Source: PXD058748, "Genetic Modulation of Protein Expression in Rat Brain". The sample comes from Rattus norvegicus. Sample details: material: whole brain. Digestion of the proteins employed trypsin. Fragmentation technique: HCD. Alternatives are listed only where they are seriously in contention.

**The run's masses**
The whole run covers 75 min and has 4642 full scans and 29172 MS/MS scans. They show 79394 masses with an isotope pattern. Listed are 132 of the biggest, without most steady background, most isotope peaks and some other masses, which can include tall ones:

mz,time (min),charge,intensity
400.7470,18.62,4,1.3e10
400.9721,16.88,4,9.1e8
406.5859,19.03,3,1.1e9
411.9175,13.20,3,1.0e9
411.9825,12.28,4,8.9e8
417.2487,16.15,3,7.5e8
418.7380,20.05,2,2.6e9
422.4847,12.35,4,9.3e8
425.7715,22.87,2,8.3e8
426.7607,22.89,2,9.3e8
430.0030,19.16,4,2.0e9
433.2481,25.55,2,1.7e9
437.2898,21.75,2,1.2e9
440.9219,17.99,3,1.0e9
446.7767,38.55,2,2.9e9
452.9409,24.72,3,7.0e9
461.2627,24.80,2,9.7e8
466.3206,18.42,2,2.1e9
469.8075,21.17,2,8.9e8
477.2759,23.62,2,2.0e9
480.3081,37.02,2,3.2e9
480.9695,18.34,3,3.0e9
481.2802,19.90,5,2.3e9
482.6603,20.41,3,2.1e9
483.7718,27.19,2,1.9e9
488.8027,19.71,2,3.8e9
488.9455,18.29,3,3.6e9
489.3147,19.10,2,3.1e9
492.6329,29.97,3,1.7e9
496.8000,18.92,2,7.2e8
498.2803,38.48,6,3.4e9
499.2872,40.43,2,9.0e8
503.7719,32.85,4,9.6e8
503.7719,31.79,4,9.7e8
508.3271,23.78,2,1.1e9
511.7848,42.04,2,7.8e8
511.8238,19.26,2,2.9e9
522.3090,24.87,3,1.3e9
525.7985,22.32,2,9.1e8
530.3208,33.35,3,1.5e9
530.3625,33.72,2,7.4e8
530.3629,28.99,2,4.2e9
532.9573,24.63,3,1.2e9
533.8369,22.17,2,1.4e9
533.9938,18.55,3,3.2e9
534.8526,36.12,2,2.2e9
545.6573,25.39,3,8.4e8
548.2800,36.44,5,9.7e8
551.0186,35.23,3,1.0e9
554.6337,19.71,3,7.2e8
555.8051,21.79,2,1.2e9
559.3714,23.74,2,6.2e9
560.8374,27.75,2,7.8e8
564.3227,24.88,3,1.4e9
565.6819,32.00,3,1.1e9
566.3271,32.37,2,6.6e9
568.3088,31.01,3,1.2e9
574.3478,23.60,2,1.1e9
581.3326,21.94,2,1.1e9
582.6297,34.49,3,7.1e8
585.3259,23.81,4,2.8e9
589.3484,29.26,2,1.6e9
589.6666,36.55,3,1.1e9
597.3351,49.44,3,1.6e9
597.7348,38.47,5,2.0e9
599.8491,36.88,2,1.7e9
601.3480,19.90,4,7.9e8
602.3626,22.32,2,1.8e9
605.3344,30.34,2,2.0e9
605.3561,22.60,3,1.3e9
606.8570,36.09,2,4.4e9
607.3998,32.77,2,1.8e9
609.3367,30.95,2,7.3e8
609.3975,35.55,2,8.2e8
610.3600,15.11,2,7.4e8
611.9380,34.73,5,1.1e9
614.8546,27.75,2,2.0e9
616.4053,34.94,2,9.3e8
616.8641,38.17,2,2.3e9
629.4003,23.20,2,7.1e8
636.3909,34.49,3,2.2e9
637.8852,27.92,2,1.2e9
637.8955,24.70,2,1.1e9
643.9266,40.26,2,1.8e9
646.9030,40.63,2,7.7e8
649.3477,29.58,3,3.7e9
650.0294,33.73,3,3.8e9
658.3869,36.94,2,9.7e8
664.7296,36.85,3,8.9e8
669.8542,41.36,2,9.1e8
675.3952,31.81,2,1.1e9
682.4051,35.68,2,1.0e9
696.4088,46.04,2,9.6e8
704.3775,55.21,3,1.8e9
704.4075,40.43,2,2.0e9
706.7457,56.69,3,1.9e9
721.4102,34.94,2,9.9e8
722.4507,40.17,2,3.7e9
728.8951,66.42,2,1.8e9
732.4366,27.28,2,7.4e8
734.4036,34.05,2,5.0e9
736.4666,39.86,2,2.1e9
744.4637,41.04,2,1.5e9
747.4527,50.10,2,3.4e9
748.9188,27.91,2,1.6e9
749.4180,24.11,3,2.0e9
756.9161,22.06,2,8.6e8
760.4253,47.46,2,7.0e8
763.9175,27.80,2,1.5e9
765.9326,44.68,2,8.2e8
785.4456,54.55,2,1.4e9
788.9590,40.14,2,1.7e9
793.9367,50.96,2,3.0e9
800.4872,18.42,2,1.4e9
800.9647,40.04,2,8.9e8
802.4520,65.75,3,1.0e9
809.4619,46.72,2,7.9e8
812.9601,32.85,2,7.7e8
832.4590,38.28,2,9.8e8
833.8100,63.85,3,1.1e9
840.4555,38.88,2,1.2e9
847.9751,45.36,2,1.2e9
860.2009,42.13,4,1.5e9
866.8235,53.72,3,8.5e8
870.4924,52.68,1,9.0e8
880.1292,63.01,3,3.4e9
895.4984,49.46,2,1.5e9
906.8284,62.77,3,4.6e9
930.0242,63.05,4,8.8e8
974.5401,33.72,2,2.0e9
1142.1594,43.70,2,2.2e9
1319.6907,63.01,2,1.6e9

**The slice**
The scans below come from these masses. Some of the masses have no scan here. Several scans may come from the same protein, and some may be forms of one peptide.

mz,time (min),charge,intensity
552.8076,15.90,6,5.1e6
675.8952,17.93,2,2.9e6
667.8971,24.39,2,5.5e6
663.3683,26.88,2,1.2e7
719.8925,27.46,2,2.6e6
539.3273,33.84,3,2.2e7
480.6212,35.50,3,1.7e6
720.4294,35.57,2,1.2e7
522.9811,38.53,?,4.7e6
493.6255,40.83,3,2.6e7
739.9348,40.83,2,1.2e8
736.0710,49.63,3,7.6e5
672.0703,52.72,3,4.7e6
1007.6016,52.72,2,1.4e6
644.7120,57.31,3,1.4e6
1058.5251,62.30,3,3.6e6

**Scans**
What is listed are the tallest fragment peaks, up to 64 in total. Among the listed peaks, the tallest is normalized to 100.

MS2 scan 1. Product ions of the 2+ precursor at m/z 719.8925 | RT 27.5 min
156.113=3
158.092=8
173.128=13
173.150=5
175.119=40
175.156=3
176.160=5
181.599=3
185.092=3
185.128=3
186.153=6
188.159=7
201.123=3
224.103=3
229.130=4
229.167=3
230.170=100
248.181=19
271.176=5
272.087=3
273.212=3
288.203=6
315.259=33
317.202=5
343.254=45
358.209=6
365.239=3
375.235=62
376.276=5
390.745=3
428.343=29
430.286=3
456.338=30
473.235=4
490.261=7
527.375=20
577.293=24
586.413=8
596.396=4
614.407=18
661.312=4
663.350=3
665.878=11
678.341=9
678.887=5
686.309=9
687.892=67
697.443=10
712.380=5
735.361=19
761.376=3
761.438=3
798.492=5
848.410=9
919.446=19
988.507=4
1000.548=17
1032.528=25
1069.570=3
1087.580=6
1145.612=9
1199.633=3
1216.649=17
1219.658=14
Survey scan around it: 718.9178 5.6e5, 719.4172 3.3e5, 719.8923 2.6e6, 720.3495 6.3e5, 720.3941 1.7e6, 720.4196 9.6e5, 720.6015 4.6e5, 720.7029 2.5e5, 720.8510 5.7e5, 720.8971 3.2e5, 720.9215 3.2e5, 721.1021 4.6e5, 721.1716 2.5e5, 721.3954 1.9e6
Plausible peptides:
1) [TMT6plex]-LIASM[Oxidation]TSDSLR, probability 99%
From: Coagulation factor XIII A chain (F13a1, A6J7C8)
Ions assigned:
ion	m/z
y1-NH3	158.092
SL-CO internal	173.128
y1	175.119
IA internal	185.128
SL internal	201.123
tag ion	230.170
y2-NH3	271.176
y2	288.203
a1	315.259
b1	343.254
y3-NH3	358.209
y3	375.235
a2	428.343
b2	456.338
y4-NH3	473.235
y4	490.261
b3	527.375
y5	577.293
a4	586.413
b4-H2O	596.396
b4	614.407
y6-NH3	661.312
y6	678.341
parent-CH4SO^2	687.892
b5-CH4SO	697.443
y7-CH4SO	761.376
b5	761.438
b6-CH4SO	798.492
y8-CH4SO	848.410
y9-CH4SO	919.446
b8-CH4SO	1000.548
y10-CH4SO	1032.528
b9-CH4SO	1087.580

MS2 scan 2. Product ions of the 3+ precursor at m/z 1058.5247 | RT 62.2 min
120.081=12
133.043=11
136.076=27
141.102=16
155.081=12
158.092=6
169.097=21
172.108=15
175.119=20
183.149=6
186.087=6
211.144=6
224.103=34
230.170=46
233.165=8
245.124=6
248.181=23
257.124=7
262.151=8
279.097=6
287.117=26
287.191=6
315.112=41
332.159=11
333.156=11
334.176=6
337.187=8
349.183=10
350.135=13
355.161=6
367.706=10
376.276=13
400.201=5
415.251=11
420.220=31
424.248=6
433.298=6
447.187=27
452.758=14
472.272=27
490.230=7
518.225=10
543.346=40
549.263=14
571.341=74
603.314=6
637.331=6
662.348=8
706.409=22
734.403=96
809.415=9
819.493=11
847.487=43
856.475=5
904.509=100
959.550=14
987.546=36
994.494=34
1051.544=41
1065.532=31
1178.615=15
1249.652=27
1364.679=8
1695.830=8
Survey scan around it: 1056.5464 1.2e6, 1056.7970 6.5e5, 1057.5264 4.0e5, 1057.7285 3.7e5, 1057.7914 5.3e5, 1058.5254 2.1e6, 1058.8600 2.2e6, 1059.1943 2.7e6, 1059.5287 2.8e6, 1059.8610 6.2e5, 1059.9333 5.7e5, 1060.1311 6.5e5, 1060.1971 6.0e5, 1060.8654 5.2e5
Plausible peptides:
1) [TMT6plex]-GQGVYLGM[Oxidation]PGC[Carbamidomethyl]LPAYDALAGQFIEASSR, probability 99%
From: Endoplasmic reticulum resident protein 29 (Erp29, P52555)
Ions assigned:
ion	m/z
imm(F)	120.081
imm(C(cam))	133.043
imm(Y)	136.076
PA-CO internal	141.102
PG internal	155.081
y1-NH3	158.092
PA internal	169.097
y1	175.119
LP-CO internal	183.149
QG internal	186.087
LP internal	211.144
tag ion	230.170
y2-NH3	245.124
AGQ internal	257.124
y2	262.151
YD internal	279.097
b1	287.191
PGC[Carbamidomethyl] internal	315.112
y3-NH3	332.159
GQF internal	333.156
YLG internal	334.176
y3	349.183
AYD internal	350.135
b2	415.251
y4	420.220
PAYD internal	447.187
b3	472.272
PAYDA internal	518.225
a4	543.346
y5	549.263
b4	571.341
y6	662.348
a5	706.409
b5	734.403
y7	809.415
a6	819.493
b6	847.487
b7	904.509
b8-CH4SO	987.546
y9	994.494
b8	1051.544
y10	1065.532
y11	1178.615
y12	1249.652
y13	1364.679
y16	1695.830

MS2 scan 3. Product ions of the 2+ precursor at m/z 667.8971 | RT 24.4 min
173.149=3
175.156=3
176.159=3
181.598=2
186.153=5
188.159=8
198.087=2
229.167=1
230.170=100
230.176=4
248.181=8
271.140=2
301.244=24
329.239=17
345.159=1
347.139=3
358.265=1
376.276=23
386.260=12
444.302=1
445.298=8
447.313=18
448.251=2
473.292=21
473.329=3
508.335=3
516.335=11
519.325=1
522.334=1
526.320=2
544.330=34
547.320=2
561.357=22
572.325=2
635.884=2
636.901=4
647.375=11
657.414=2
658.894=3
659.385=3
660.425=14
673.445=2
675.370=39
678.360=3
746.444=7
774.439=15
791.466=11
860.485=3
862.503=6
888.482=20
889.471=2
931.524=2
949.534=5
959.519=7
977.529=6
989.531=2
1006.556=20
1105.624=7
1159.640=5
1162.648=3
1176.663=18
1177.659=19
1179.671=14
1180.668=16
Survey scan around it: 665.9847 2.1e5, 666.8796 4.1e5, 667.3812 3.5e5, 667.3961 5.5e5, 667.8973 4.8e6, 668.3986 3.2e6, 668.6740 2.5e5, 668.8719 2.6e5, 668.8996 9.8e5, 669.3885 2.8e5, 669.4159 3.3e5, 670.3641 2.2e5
Plausible peptides:
1) [TMT6plex]-VGSAMVNAK[TMT6plex], probability 99%
From: Coagulation factor XIII A chain (F13a1, A6J7C8)
Ions assigned:
ion	m/z
tag ion	230.170
a1	301.244
b1	329.239
MVN internal	345.159
GSAM internal	347.139
a2	358.265
y1	376.276
b2	386.260
a3	445.298
y2	447.313
b3	473.292
a4	516.335
b4-H2O	526.320
b4	544.330
y3	561.357
a5	647.375
parent-H2O^2	658.894
parent-NH3^2	659.385
y4	660.425
b5	675.370
a6	746.444
b6	774.439
y5	791.466
a7	860.485
y6	862.503
b7	888.482
y7-H2O	931.524
y7	949.534
b8	959.519
y8-NH3	989.531
y8	1006.556

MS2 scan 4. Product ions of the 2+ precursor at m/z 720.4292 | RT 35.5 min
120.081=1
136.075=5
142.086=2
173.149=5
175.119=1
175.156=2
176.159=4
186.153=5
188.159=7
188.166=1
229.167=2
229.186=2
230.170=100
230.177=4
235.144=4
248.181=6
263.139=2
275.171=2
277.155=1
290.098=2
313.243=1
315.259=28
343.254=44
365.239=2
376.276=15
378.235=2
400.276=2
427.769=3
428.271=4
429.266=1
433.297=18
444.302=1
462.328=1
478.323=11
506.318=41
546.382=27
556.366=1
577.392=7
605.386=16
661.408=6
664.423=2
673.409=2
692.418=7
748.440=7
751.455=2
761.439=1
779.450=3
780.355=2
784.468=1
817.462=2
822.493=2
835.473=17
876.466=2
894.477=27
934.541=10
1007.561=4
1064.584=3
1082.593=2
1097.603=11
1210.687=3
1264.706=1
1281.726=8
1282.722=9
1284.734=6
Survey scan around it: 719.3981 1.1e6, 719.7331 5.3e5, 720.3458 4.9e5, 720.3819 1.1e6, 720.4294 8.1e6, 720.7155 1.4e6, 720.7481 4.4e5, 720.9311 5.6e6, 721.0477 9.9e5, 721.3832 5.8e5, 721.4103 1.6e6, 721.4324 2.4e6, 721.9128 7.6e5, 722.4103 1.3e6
Plausible peptides:
1) [TMT6plex]-LYVSSDLGK[TMT6plex], probability 99%
From: Sortilin-related VPS10 domain containing receptor 2 (Sorcs2, D3ZW09)
Ions assigned:
ion	m/z
imm(Y)	136.075
tag ion	230.170
YV-CO internal	235.144
YV internal	263.139
SSD internal	290.098
a1	315.259
b1	343.254
y1	376.276
y2	433.297
a2	478.323
b2	506.318
y3	546.382
a3	577.392
b3	605.386
y4	661.408
a4	664.423
b4	692.418
y5	748.440
a5	751.455
b5-H2O	761.439
b5	779.450
y6-H2O	817.462
y6	835.473
b6-H2O	876.466
b6	894.477
y7	934.541
b7	1007.561
b8	1064.584
y8	1097.603

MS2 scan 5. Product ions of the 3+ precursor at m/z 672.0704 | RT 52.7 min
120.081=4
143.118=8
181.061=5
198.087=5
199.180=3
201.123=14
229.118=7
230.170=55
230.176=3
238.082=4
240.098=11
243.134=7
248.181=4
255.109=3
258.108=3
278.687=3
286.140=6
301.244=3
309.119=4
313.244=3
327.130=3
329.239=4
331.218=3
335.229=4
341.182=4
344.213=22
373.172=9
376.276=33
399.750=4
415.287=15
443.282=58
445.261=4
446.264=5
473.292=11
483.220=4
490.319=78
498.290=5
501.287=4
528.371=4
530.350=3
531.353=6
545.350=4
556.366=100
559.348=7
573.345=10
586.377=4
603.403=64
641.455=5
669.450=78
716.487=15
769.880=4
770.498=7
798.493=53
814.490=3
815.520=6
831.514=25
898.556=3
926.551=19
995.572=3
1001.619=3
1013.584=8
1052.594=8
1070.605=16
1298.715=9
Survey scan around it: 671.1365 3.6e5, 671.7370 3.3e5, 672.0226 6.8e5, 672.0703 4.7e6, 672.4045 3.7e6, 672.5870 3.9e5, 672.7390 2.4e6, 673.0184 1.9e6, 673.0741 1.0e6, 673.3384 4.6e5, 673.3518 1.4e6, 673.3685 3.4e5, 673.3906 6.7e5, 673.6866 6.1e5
Plausible peptides:
1) [TMT6plex]-NVLLEQSGIDILNK[TMT6plex], probability 99%
From: Capping protein regulator and myosin 1 linker 1 (Carmil1, A0A8I6A2B1)
Ions assigned:
ion	m/z
ID-CO internal	201.123
ID internal	229.118
tag ion	230.170
EQ-H2O internal	240.098
LE internal	243.134
EQ internal	258.108
GID internal	286.140
b1	344.213
SGID internal	373.172
y1	376.276
a2	415.287
b2	443.282
y2-NH3	473.292
y2	490.319
a3	528.371
b3	556.366
y3-NH3	586.377
y3	603.403
a4	641.455
b4	669.450
y4	716.487
a5	770.498
b5	798.493
y5-NH3	814.490
y5	831.514
a6	898.556
b6	926.551
b7-H2O	995.572
y7	1001.619
b7	1013.584
b8-H2O	1052.594
b8	1070.605
b10	1298.715

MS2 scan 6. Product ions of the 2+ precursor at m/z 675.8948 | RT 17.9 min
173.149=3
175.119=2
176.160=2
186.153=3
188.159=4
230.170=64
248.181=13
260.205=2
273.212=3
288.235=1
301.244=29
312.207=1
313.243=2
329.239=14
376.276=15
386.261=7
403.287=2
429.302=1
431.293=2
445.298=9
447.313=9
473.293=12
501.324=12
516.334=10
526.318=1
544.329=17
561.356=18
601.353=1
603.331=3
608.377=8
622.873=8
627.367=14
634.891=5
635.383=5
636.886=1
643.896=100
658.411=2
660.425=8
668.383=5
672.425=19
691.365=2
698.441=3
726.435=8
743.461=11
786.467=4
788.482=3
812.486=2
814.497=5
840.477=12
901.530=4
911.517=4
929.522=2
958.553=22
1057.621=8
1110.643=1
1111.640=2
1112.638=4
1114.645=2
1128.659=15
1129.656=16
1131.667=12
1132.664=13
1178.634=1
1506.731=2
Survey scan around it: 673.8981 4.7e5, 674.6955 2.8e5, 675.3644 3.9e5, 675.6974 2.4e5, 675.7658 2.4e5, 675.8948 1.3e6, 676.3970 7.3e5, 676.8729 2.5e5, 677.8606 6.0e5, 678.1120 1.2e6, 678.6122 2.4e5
Compared with scan 3, this peptide measures about 16.00 Da heavier. Recurring here: scan 3's b1, b2, b3, b4, y1, y2, y3 and y4. Moved by the same mass: that scan's b5 to 691.365.
Plausible peptides:
1) [TMT6plex]-VGSAM[Oxidation]VNAK[TMT6plex], probability 99%
From: Coagulation factor XIII A chain (F13a1, A6J7C8)
Ions assigned:
ion	m/z
tag ion	230.170
a1	301.244
b1	329.239
y1	376.276
b2	386.261
y2-H2O	429.302
a3	445.298
y2	447.313
b3	473.293
a4	516.334
b4-H2O	526.318
b4	544.329
y3	561.356
b5-CH4SO	627.367
parent-CH4SO^2	643.896
y4	660.425
b5	691.365
b6-CH4SO	726.435
y5-CH4SO	743.461
y6-CH4SO	814.497
b7-CH4SO	840.477
y7-CH4SO	901.530
b8-CH4SO	911.517
y8-CH4SO	958.553

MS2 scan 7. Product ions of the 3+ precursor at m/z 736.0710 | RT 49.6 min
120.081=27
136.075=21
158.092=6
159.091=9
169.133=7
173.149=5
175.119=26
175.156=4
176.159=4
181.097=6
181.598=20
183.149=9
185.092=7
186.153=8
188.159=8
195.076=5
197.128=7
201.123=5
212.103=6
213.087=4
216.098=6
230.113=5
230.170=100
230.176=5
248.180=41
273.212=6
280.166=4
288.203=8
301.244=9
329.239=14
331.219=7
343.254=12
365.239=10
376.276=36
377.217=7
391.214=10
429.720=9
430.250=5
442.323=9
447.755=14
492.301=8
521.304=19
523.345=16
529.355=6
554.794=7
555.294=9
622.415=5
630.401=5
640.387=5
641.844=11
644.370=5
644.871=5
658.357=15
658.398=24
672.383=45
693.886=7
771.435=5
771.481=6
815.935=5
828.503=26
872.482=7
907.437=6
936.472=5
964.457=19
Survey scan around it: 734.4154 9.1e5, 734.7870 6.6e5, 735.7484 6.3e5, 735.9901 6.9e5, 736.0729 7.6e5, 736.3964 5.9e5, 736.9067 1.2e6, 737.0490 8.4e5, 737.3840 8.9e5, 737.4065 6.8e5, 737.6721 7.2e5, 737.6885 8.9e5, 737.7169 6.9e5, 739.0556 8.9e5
Plausible peptides:
1) [TMT6plex]-VLSELGVNTQTLSAM[Oxidation]EIR, probability 99%
From: Isoleucine--tRNA ligase, mitochondrial (Iars2, A0A0G2K261)
Ions assigned:
ion	m/z
y1-NH3	158.092
y1	175.119
tag ion	230.170
y2	288.203
a1	301.244
b1	329.239
b2	442.323
b3	529.355
a4	630.401
b4-H2O	640.387
y6-CH4SO	658.357
b4	658.398
y7-CH4SO	771.435
b5	771.481
b6	828.503
y8-CH4SO	872.482

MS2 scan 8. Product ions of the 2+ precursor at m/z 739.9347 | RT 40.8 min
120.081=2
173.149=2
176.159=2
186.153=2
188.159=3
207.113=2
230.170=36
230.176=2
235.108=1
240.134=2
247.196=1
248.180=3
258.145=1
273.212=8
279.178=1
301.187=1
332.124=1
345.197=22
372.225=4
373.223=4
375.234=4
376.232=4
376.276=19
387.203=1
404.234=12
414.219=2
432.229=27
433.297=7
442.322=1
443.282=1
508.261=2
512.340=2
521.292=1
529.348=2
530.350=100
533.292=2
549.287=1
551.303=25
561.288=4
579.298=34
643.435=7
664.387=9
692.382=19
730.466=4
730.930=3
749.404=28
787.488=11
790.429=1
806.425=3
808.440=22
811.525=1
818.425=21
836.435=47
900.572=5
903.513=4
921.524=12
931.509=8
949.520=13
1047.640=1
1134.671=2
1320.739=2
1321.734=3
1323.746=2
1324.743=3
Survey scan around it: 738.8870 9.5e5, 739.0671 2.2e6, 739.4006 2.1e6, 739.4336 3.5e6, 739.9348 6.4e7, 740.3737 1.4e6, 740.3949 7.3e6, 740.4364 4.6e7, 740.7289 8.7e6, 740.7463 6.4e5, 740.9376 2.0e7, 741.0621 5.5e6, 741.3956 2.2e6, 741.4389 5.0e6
Plausible peptides:
1) [TMT6plex]-DSFLGSIPGK[TMT6plex], probability 99%
From: Isoleucine--tRNA ligase, mitochondrial (Iars2, A0A0G2K261)
Ions assigned:
ion	m/z
imm(F)	120.081
SF-CO internal	207.113
tag ion	230.170
SF internal	235.108
LGS-H2O internal	240.134
LGS internal	258.145
b1	345.197
y1	376.276
a2	404.234
b2-H2O	414.219
b2	432.229
y2	433.297
y3-H2O	512.340
y3	530.350
a3	551.303
b3-H2O	561.288
b3	579.298
y4	643.435
a4	664.387
b4	692.382
y5	730.466
parent-H2O^2	730.930
b5	749.404
y6	787.488
a6	808.440
b6-H2O	818.425
b6	836.435
y7	900.572
a7	921.524
b7-H2O	931.509
b7	949.520
y8	1047.640
y9	1134.671

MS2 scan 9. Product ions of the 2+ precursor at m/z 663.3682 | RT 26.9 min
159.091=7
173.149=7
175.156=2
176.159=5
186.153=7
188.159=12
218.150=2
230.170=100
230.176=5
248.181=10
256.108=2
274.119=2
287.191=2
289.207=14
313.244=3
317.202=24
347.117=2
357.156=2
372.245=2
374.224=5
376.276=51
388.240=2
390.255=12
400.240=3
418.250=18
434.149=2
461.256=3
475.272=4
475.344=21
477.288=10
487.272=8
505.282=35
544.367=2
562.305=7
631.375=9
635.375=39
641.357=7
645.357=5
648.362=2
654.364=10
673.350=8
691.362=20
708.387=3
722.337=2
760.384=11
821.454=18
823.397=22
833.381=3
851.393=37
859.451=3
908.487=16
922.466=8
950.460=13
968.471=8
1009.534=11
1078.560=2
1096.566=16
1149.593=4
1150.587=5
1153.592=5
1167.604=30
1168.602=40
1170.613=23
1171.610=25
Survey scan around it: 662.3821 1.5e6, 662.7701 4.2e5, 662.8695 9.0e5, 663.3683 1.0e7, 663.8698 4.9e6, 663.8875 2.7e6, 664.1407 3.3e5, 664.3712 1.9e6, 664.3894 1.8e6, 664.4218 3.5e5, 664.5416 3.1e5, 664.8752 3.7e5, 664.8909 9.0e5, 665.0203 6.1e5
Plausible peptides:
1) [TMT6plex]-STSWC[Carbamidomethyl]VK[TMT6plex], probability 99%
From: Sortilin-related VPS10 domain containing receptor 2 (Sorcs2, D3ZW09)
Ions assigned:
ion	m/z
imm(W)	159.091
tag ion	230.170
SW-H2O internal	256.108
SW internal	274.119
a1	289.207
b1	317.202
WC[Carbamidomethyl] internal	347.117
y1	376.276
a2	390.255
b2-H2O	400.240
b2	418.250
SWC[Carbamidomethyl] internal	434.149
y2	475.344
a3	477.288
b3-H2O	487.272
b3	505.282
y3	635.375
parent-H2O^2	654.364
b4-H2O	673.350
b4	691.362
y4	821.454
a5	823.397
b5-H2O	833.381
b5	851.393
y5	908.487
a6	922.466
b6	950.460
y6	1009.534

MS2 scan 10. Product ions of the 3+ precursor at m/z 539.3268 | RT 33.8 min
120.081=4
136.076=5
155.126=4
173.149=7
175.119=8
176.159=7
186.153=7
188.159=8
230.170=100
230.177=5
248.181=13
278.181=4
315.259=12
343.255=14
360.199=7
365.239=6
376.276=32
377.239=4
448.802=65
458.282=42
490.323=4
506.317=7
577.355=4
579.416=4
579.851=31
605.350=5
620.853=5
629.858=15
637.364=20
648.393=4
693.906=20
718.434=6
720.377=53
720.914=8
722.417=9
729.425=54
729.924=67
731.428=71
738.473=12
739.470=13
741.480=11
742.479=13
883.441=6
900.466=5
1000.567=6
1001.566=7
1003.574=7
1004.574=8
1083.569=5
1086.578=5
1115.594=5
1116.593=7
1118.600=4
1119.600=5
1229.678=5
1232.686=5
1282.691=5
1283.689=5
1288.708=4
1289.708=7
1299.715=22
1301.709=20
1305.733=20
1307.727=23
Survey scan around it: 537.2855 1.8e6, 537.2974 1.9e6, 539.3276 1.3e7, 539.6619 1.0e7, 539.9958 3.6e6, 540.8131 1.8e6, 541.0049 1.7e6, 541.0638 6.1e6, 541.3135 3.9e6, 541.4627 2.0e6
Plausible peptides:
1) [TMT6plex]-LDFDYK[TMT6plex]K[TMT6plex], probability 99%
From: Endophilin-A1 (Sh3gl2, O35179) (or a close relative)
Ions assigned:
ion	m/z
imm(F)	120.081
imm(Y)	136.076
tag ion	230.170
a1	315.259
b1	343.255
y1	376.276
y3^2	448.802
b2	458.282
y4^2	506.317
a3	577.355
y5^2	579.851
b3	605.350
b6^2	620.853
y6^2	637.364
b4	720.377
b5	883.441

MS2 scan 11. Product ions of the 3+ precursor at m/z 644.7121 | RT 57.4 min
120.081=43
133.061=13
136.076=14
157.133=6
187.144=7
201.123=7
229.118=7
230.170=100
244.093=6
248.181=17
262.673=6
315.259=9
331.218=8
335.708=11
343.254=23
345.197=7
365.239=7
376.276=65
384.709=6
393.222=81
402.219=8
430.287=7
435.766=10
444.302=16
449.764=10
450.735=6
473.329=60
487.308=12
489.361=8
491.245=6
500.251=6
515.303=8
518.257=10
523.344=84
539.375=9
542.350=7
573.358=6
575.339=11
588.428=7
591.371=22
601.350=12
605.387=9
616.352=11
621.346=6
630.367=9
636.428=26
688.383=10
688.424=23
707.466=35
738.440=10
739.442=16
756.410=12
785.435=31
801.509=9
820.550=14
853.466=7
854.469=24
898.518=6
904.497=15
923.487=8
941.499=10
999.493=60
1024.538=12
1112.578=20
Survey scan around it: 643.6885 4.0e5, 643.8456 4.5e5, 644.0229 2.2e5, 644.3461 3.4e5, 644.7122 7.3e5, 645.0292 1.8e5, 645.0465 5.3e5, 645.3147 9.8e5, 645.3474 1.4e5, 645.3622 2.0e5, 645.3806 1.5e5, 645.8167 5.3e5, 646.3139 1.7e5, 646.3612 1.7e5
Plausible peptides:
1) [Acetyl]-GDPSK[TMT6plex]QDILAIFK[TMT6plex], probability 99%
From: ADP-ribosylation factor GTPase-activating protein 3 (Arfgap3, Q4KLN7)
Ions assigned:
ion	m/z
imm(F)	120.081
tag ion	230.170
y1	376.276
b7-H2O^2	491.245
b7^2	500.251
y2	523.344
PSK[TMT6plex] internal	542.350
y11^3	573.358
K[TMT6plex]QD internal	601.350
y3	636.428
SK[TMT6plex]QD internal	688.383
y4	707.466
b5	756.410
PSK[TMT6plex]QD internal	785.435
y5	820.550
PSK[TMT6plex]QDI internal	898.518
b7	999.493
b8	1112.578

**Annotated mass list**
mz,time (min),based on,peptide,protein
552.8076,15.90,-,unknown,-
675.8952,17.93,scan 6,[TMT6plex]-VGSAM[Oxidation]VNAK[TMT6plex],F13a1
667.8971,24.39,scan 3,[TMT6plex]-VGSAMVNAK[TMT6plex],F13a1
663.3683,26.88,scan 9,[TMT6plex]-STSWC[Carbamidomethyl]VK[TMT6plex],Sorcs2
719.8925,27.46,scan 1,[TMT6plex]-LIASM[Oxidation]TSDSLR,F13a1
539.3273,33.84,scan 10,[TMT6plex]-LDFDYK[TMT6plex]K[TMT6plex],Sh3gl2 (or a close relative)
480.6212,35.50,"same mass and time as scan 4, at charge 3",[TMT6plex]-LYVSSDLGK[TMT6plex],Sorcs2
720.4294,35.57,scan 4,[TMT6plex]-LYVSSDLGK[TMT6plex],Sorcs2
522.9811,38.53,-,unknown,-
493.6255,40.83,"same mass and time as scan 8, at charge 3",[TMT6plex]-DSFLGSIPGK[TMT6plex],Iars2
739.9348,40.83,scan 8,[TMT6plex]-DSFLGSIPGK[TMT6plex],Iars2
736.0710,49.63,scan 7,[TMT6plex]-VLSELGVNTQTLSAM[Oxidation]EIR,Iars2
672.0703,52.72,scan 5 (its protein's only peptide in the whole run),[TMT6plex]-NVLLEQSGIDILNK[TMT6plex],Carmil1 (rests on one peptide)
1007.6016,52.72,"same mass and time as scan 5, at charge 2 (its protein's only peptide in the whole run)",[TMT6plex]-NVLLEQSGIDILNK[TMT6plex],Carmil1 (rests on one peptide)
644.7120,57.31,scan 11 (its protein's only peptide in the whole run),[Acetyl]-GDPSK[TMT6plex]QDILAIFK[TMT6plex],Arfgap3 (rests on one peptide)
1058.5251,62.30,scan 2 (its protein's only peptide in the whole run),[TMT6plex]-GQGVYLGM[Oxidation]PGC[Carbamidomethyl]LPAYDALAGQFIEASSR,Erp29 (rests on one peptide)

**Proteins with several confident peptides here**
- Scans 1, 3 and 6: 2 peptides of Coagulation factor XIII A chain (F13a1, A6J7C8). These scans cover residues 262-270 and 706-716 of its 732 residues.
- Scans 4 and 9: 2 peptides of Sortilin-related VPS10 domain containing receptor 2 (Sorcs2, D3ZW09). These scans cover residues 272-280 and 685-691 of its 1164 residues.
- Scans 7 and 8: 2 peptides of Isoleucine--tRNA ligase, mitochondrial (Iars2, A0A0G2K261). These scans cover residues 164-181 and 887-896 of its 986 residues.